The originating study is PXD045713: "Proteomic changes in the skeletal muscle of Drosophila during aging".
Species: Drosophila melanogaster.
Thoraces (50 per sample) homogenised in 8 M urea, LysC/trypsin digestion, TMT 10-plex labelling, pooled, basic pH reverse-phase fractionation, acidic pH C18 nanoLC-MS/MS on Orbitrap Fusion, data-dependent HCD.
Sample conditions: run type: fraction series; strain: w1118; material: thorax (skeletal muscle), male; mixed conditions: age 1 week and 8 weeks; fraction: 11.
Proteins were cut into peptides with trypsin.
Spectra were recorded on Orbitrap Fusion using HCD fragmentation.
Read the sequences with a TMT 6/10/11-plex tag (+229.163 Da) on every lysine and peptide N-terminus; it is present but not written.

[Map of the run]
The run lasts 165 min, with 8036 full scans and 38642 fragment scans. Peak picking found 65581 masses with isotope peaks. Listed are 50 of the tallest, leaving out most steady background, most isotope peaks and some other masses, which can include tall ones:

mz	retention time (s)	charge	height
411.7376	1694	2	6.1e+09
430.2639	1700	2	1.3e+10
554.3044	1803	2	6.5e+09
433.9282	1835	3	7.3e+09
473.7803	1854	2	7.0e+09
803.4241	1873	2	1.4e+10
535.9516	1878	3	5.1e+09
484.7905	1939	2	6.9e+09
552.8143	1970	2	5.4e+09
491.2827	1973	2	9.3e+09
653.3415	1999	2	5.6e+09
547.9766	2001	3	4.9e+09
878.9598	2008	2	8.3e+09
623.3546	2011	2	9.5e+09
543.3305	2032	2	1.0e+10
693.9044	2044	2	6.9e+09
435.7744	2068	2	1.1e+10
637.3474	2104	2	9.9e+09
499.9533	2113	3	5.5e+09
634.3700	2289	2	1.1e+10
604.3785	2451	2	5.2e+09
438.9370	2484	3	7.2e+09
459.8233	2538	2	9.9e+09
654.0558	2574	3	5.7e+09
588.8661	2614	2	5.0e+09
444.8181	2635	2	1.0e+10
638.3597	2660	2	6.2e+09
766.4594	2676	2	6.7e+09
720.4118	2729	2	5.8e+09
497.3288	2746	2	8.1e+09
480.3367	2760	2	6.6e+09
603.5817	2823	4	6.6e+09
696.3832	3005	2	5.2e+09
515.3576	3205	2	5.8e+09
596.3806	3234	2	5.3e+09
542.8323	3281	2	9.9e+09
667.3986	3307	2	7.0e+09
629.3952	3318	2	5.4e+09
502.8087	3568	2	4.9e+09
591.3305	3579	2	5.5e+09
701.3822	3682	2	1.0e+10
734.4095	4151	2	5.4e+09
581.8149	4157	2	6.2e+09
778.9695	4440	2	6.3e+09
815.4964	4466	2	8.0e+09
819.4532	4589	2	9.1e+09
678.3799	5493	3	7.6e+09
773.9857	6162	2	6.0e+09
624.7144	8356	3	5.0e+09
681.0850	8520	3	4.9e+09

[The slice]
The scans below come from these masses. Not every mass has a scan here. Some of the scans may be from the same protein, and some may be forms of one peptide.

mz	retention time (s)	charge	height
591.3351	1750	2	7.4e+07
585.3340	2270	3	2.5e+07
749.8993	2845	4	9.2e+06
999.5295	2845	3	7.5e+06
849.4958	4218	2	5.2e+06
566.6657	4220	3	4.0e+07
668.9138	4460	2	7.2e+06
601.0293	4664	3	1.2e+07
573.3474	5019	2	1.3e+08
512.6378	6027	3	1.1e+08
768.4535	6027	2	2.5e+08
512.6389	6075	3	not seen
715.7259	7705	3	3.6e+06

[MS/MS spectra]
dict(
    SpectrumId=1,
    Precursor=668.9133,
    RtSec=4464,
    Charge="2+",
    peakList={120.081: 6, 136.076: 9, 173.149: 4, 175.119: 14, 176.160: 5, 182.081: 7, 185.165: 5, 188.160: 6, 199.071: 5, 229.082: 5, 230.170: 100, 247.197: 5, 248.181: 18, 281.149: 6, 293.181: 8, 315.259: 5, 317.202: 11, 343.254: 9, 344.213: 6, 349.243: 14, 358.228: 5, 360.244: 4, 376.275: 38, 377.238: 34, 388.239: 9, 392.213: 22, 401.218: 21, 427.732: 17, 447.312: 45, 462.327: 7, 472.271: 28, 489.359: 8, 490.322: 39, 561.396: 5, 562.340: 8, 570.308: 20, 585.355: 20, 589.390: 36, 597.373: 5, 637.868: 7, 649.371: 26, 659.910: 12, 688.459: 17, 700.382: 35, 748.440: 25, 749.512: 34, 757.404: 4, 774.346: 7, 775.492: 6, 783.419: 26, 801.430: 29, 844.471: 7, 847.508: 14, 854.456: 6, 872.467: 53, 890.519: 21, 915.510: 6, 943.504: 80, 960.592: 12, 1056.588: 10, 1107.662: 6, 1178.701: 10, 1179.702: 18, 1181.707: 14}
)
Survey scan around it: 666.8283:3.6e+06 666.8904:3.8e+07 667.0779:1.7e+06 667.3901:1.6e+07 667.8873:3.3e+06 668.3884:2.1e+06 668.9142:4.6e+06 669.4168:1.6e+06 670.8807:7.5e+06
Possible identities:
* FLVVSDAK [very high, 99%]
Identified fragments: 230.170 cleaved tag, 447.312 y2, 490.322 b2, 376.275 y1, 589.390 b3, 377.238 b1, 649.371 y4, 748.440 y5, 890.519 b6, 688.459 b4, 349.243 a1, 847.508 y6, 659.910 prec-H2O++, 960.592 y7, 562.340 y3, 462.327 a2, 120.081 immonium F, 775.492 b5, 561.396 a3

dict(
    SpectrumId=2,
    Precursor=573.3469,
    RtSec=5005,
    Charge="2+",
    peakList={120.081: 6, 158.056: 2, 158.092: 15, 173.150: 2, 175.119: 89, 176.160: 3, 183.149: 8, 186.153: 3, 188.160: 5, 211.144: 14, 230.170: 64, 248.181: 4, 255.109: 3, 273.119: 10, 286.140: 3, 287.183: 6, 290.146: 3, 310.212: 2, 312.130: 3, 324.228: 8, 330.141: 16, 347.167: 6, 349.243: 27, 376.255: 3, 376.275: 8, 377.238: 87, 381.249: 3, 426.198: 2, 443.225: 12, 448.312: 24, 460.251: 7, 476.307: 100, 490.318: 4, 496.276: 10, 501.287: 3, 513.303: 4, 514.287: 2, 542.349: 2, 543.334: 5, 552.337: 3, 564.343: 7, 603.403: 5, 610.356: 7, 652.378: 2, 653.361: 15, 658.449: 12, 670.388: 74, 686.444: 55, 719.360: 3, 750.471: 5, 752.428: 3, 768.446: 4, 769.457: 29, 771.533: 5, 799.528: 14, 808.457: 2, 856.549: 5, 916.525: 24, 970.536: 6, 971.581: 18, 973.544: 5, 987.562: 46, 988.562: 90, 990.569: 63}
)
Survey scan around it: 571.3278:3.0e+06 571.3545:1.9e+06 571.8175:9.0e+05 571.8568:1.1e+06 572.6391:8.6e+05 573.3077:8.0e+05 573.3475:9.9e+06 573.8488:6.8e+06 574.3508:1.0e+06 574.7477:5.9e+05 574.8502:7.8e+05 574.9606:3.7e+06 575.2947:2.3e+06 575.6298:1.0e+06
Possible identities:
* FVPLLGDR [very high, 99%]
Identified fragments: 476.307 b2, 175.119 y1, 377.238 b1, 670.388 y6, 230.170 cleaved tag, 686.444 b4, 769.457 y7, 349.243 a1, 448.312 a2, 971.581 b7, 330.141 y3-NH3, 653.361 y6-NH3, 158.092 y1-NH3, 211.144 internal PL, 799.528 b5, 658.449 a4, 443.225 y4-NH3, 496.276 internal PLLGD, 273.119 y2-NH3, 183.149 internal PL-CO, 324.228 internal PLL, 460.251 y4, 564.343 prec-H2O++, 347.167 y3, 120.081 immonium F, 771.533 a5, 856.549 b6, 286.140 internal LGD, 290.146 y2, 381.249 internal PLLG, 752.428 y7-NH3, 652.378 y6-H2O, 310.212 internal VPL

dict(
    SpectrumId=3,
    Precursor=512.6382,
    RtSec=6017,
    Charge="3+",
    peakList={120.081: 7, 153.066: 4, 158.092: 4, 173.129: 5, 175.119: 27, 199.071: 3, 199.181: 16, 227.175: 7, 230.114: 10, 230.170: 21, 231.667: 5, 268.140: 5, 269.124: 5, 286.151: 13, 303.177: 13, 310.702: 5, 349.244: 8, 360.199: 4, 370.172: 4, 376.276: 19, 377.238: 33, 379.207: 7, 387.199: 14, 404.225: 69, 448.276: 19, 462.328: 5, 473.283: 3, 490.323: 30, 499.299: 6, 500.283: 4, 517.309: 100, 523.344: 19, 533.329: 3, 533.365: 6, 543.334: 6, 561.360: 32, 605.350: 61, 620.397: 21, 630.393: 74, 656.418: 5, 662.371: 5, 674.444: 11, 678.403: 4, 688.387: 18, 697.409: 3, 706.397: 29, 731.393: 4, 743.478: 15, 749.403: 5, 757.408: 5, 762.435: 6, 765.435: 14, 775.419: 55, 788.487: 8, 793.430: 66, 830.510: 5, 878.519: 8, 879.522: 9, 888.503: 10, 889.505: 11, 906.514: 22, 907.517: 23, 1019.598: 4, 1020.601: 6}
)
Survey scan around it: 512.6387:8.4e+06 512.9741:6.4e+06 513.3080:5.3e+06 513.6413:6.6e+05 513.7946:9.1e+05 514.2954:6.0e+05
Possible identities:
* FIDTSLLITQR [very high, 99%]
Identified fragments: 517.309 y4, 630.393 y5, 404.225 y3, 793.430 b5, 605.350 b3, 775.419 b5-H2O, 377.238 b1, 490.323 b2, 706.397 b4, 175.119 y1, 907.517 b6 isotope, 906.514 b6, 230.170 cleaved tag, 688.387 b4-H2O, 199.181 internal LL-CO, 743.478 y6, 765.435 a5, 387.199 y3-NH3, 303.177 y2, 286.151 y2-NH3, 889.505 b6-H2O isotope, 230.114 internal TQ, 888.503 b6-H2O, 879.522 a6 isotope, 878.519 a6, 349.244 a1, 120.081 immonium F, 227.175 internal LL, 499.299 y4-H2O, 830.510 y7, 462.328 a2, 500.283 y4-NH3, 158.092 y1-NH3, 1019.598 b7, 678.403 a4
Likely interfering peptide: FAIINEPFK/3 at m/z 512.98, with 376.276 y1, 448.276 b2, 523.344 y2, 561.360 b3, 620.397 y3, 674.444 b4, 788.487 b5

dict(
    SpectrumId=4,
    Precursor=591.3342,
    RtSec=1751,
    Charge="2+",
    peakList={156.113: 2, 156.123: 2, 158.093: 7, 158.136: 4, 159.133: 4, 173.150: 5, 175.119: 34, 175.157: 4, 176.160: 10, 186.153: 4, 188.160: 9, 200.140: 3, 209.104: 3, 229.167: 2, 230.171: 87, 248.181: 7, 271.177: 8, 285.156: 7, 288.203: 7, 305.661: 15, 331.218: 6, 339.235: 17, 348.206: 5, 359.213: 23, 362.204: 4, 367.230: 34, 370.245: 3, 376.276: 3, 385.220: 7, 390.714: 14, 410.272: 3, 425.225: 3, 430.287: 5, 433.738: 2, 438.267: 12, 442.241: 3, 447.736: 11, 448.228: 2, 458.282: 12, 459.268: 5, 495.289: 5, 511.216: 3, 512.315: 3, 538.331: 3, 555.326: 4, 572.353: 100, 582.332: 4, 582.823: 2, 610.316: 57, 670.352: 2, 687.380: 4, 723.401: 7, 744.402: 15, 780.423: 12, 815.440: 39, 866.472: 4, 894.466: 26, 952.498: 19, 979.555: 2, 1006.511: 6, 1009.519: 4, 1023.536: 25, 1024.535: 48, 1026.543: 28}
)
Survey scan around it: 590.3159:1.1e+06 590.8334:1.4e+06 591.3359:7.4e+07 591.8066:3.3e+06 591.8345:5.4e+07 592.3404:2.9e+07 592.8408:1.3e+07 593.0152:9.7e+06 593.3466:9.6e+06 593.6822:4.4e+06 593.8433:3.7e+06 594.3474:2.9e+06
Possible identities:
* HAGDLGNIR [very high, 99%]
Identified fragments: 572.353 y5, 230.171 cleaved tag, 610.316 b4, 815.440 y8, 175.119 y1, 367.230 b1, 894.466 b7, 339.235 a1, 744.402 y7, 305.661 b4++, 390.714 b6++, 438.267 b2, 780.423 b6, 447.736 b7++, 271.177 y2-NH3, 385.220 y3-NH3, 285.156 internal LGN, 158.093 y1-NH3, 288.203 y2, 723.401 b5, 459.268 y4, 495.289 b3, 555.326 y5-NH3, 362.204 b5++, 582.332 prec-H2O++, 866.472 a7, 687.380 y6, 410.272 a2, 442.241 y4-NH3, 582.823 prec-NH3++, 670.352 y6-NH3

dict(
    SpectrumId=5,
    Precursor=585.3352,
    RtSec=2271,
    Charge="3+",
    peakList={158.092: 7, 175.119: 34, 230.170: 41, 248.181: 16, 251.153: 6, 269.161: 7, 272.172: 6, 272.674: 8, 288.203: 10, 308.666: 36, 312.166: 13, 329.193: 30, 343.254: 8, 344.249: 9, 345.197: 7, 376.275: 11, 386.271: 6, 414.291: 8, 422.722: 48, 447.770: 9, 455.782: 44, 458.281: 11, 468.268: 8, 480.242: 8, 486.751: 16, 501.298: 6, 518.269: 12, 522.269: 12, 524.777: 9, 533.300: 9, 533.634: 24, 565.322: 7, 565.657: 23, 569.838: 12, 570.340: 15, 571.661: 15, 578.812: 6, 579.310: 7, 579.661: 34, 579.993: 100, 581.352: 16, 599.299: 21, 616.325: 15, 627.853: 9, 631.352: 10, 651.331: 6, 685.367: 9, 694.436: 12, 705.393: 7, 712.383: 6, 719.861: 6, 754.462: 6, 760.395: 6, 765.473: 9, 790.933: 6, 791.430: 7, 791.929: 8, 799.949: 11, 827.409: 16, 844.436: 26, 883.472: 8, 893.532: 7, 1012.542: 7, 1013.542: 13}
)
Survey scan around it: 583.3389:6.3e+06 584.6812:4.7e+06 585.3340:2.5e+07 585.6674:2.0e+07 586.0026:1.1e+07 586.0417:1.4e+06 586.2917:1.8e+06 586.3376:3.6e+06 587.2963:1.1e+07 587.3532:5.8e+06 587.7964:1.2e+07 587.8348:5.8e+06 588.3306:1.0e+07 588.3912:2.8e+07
Possible identities:
* RDDLDQALLRPGR [very high, 99%]
Identified fragments: 422.722 b5++, 455.782 y8++, 230.170 cleaved tag, 308.666 b3++, 175.119 y1, 579.661 prec-NH3+++, 329.193 y3, 844.436 b5, 599.299 b3-NH3, 827.409 b5-NH3, 581.352 y5-NH3, 486.751 b6++, 570.340 y10++ isotope, 616.325 b3, 312.166 y3-NH3, 522.269 b7++, 569.838 y10++, 694.436 y6-NH3, 765.473 y7-NH3, 468.268 y4-NH3, 893.532 y8-NH3, 158.092 y1-NH3, 579.310 b8++ isotope, 386.271 b1, 712.383 b4-NH3, 501.298 b2, 578.812 b8++, 251.153 b2++

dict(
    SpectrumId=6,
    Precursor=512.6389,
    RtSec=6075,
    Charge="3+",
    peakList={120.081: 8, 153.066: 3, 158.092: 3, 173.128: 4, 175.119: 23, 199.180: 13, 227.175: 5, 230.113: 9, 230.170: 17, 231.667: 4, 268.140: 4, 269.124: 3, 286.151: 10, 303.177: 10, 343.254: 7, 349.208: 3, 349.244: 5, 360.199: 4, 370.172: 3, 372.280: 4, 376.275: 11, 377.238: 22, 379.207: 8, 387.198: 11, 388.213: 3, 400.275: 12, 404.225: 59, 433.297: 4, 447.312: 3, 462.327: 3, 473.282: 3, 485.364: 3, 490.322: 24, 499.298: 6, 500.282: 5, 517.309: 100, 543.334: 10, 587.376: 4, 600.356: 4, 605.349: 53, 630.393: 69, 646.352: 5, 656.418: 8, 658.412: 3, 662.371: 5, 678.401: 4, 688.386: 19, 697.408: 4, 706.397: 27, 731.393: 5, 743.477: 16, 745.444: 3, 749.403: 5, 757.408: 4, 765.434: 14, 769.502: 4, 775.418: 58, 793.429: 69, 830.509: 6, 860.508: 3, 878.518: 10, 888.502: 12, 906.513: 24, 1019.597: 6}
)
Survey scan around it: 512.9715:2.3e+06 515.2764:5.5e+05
Same precursor as scan 3. Recurring here: scan 3's b7, y1, y2, y3, y4, y5, y6 and y7.
Possible identities:
* FIDTSLLITQR [very high, 99%]
Identified fragments: 517.309 y4, 793.429 b5, 630.393 y5, 404.225 y3, 775.418 b5-H2O, 605.349 b3, 706.397 b4, 906.513 b6, 490.322 b2, 175.119 y1, 377.238 b1, 688.386 b4-H2O, 230.170 cleaved tag, 743.477 y6, 765.434 a5, 199.180 internal LL-CO, 888.502 b6-H2O, 387.198 y3-NH3, 303.177 y2, 878.518 a6, 286.151 y2-NH3, 230.113 internal TQ, 120.081 immonium F, 1019.597 b7, 499.298 y4-H2O, 830.509 y7, 227.175 internal LL, 500.282 y4-NH3, 349.244 a1, 678.401 a4, 462.327 a2, 158.092 y1-NH3

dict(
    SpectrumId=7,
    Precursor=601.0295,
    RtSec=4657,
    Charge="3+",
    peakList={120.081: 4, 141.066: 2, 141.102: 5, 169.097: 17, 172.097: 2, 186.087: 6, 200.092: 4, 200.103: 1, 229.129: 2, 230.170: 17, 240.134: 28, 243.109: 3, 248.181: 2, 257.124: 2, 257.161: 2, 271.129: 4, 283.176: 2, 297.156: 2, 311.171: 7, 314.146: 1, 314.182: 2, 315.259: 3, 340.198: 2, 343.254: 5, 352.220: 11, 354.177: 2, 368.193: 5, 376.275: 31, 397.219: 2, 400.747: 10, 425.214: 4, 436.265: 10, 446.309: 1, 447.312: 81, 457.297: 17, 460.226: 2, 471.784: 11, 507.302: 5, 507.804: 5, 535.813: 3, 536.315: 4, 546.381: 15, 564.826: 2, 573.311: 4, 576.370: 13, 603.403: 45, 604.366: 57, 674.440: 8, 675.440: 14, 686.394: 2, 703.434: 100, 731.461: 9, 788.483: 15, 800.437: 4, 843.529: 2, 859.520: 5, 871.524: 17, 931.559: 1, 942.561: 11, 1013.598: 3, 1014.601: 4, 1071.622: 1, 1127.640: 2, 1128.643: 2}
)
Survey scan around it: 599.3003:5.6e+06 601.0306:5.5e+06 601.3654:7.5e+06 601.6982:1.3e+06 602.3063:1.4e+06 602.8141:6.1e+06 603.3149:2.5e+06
Possible identities:
* INFVPAAAGGAGVAK [very high, 99%]
Identified fragments: 703.434 b4, 447.312 y2, 604.366 b3, 603.403 y4, 376.275 y1, 240.134 internal PAA, 457.297 b2, 871.524 b6, 230.170 cleaved tag, 169.097 internal PA, 546.381 y3, 788.483 y7, 675.440 a4, 576.370 a3, 942.561 b7, 731.461 y6, 674.440 y5, 311.171 internal PAAA, 186.087 internal AGG, 368.193 internal PAAAG, 343.254 b1, 141.102 internal PA-CO, 859.520 y8, 120.081 immonium F, 425.214 internal PAAAGG, 1014.601 b8 isotope, 243.109 internal GGAG, 1013.598 b8, 315.259 a1, 257.124 internal AAGG, 1128.643 b10 isotope, 843.529 a6, 1127.640 b10, 200.103 internal AAG

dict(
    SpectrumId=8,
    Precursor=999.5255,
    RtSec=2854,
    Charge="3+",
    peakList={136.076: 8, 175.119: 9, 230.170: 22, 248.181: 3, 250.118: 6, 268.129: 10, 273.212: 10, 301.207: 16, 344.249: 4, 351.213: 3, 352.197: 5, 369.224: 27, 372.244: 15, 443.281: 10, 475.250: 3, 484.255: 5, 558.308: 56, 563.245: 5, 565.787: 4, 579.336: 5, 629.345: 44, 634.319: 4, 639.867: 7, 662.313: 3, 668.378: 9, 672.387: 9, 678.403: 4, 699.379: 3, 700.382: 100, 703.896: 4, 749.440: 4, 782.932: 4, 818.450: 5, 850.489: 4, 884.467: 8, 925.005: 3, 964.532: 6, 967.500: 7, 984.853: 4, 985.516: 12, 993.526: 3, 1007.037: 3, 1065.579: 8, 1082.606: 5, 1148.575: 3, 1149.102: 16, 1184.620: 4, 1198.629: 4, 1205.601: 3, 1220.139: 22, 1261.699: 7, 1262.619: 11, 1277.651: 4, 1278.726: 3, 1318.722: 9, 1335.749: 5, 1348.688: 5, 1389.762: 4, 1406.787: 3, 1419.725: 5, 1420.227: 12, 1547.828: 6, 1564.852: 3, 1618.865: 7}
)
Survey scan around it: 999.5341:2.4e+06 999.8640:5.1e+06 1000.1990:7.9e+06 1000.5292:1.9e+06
Possible identities:
* AAADAAPSTYGGVAGTAGPVTNTAVARPPR [very high, 99%]
Identified fragments: 700.382 b6, 558.308 b4, 629.345 b5, 369.224 y3, 1220.139 y26++, 230.170 cleaved tag, 1149.102 y24++, 301.207 b1, 372.244 b2, 985.516 b9, 1262.619 b12, 443.281 b3, 273.212 a1, 1318.722 y13-NH3, 668.378 y13++, 175.119 y1, 672.387 a6, 1065.579 y10-NH3, 884.467 b8, 136.076 immonium Y, 967.500 b9-H2O, 639.867 y12++, 1261.699 y12-NH3, 1618.865 y17-NH3, 1547.828 y16-NH3, 964.532 y9-NH3, 1335.749 y13, 818.450 y17++, 352.197 y3-NH3, 1082.606 y10, 563.245 internal PSTYGG, 579.336 y5-NH3, 1348.688 y29++, 749.440 y7-NH3, 1389.762 y14-NH3, 703.896 y14++, 344.249 a2, 1277.651 y27++, 850.489 y8-NH3, 782.932 y16++, 1184.620 y25++, 678.403 y6-NH3, 993.526 prec-H2O+++, 1278.726 y12, 925.005 y20++, 1406.787 y14, 1148.575 b10, 1564.852 y16, 351.213 y3-H2O, 1205.601 b11

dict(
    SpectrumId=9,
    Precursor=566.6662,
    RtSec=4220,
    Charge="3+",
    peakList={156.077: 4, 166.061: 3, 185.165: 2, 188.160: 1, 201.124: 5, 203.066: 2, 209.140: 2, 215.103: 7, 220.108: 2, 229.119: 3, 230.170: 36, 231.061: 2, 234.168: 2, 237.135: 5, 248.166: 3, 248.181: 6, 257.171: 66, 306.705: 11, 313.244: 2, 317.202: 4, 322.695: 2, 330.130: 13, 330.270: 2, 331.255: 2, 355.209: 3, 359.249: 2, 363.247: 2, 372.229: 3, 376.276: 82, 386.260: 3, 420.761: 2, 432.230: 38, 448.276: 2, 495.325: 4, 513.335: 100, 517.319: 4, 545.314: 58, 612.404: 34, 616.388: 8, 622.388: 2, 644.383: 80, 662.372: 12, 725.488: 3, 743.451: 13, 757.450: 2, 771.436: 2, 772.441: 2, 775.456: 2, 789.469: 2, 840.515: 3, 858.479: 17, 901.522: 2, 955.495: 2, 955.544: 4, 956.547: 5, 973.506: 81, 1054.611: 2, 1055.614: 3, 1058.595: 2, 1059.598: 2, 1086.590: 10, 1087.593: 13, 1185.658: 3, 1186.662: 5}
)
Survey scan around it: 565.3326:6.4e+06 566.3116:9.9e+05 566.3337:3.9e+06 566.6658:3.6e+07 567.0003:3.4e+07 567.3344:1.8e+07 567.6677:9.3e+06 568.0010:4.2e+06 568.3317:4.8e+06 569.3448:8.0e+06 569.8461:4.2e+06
Possible identities:
* SDLVVDDIVHK [very high, 99%]
Identified fragments: 513.335 y2, 376.276 y1, 973.506 b7, 644.383 b4, 257.171 y2++, 545.314 b3, 432.230 b2, 230.170 cleaved tag, 612.404 y3, 858.479 b6, 743.451 b5, 330.130 internal VDD, 1087.593 b8 isotope, 306.705 y3++, 1086.590 b8, 616.388 a4, 215.103 internal VD, 201.124 internal DL-CO, 237.135 internal VH, 956.547 y6 isotope, 955.544 y6, 495.325 y2-H2O, 517.319 a3, 317.202 b1, 725.488 y4, 840.515 y5, 1185.658 b9, 229.119 internal DL, 1055.614 y7 isotope, 231.061 internal DD, 1059.598 a8 isotope, 420.761 y5++, 1054.611 y7, 1058.595 a8, 363.247 y4++, 955.495 b7-H2O, 209.140 internal VH-CO, 359.249 y1-NH3, 203.066 internal DD-CO

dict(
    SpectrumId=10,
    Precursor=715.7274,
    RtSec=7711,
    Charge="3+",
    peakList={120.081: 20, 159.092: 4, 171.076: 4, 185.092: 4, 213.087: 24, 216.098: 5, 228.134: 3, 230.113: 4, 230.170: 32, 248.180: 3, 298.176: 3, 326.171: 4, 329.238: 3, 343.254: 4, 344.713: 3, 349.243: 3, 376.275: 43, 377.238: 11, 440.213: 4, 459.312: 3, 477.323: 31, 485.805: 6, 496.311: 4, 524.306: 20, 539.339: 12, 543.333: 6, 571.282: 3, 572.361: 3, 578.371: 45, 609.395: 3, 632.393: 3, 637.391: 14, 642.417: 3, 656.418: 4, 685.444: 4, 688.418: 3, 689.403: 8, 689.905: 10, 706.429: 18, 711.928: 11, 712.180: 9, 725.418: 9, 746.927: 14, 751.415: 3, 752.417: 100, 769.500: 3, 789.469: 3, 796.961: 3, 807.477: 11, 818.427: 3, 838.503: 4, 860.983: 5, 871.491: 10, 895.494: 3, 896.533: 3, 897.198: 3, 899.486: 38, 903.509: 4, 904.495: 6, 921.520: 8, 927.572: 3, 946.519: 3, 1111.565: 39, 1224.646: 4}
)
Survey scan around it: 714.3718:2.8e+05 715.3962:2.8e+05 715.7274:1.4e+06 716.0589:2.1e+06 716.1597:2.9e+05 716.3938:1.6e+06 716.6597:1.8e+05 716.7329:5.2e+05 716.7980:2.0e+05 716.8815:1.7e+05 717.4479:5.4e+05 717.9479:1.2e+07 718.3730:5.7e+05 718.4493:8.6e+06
Possible identities:
* FFIDFPDINTQTTK [very high, 99%]
Identified fragments: 752.417 b4, 578.371 y3, 376.275 y1, 1111.565 b7, 899.486 b5, 230.170 cleaved tag, 477.323 y2, 213.087 internal PD, 524.306 b2, 120.081 immonium F, 706.429 y4, 637.391 b3, 807.477 y5, 377.238 b1, 871.491 a5, 689.403 y4-NH3, 921.520 y6, 904.495 y6-NH3, 216.098 internal NT, 326.171 internal PDI, 903.509 y6-H2O, 440.213 internal PDIN, 185.092 internal PD-CO, 496.311 a2, 230.113 internal TQ, 1224.646 b8, 459.312 y2-H2O, 349.243 a1, 609.395 a3, 344.713 y4-H2O++, 688.418 y4-H2O, 789.469 y5-H2O, 228.134 internal IN

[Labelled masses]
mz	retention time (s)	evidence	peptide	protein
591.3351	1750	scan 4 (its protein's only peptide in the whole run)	HAGDLGNIR	CCS-RA (rests on one peptide)
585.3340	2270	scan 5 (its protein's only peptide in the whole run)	RDDLDQALLRPGR	YME1L (rests on one peptide)
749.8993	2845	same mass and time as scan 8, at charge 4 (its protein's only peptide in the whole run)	AAADAAPSTYGGVAGTAGPVTNTAVARPPR	Sec16 (rests on one peptide)
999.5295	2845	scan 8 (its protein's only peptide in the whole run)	AAADAAPSTYGGVAGTAGPVTNTAVARPPR	Sec16 (rests on one peptide)
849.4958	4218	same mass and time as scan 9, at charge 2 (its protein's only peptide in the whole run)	SDLVVDDIVHK	Spn28Dc (rests on one peptide)
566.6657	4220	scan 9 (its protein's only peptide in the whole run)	SDLVVDDIVHK	Spn28Dc (rests on one peptide)
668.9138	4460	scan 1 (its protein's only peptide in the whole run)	FLVVSDAK	Mnt (rests on one peptide)
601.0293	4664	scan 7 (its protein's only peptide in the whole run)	INFVPAAAGGAGVAK	Zn72D (rests on one peptide)
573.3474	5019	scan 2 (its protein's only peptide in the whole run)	FVPLLGDR	Pfas (rests on one peptide)
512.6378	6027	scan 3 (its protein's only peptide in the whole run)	FIDTSLLITQR	Tim8 (rests on one peptide)
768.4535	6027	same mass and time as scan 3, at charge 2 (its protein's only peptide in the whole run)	FIDTSLLITQR	Tim8 (rests on one peptide)
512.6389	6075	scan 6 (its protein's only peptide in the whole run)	FIDTSLLITQR	Tim8 (rests on one peptide)
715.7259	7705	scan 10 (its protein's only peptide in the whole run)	FFIDFPDINTQTTK	NEST:bs36c04 (rests on one peptide)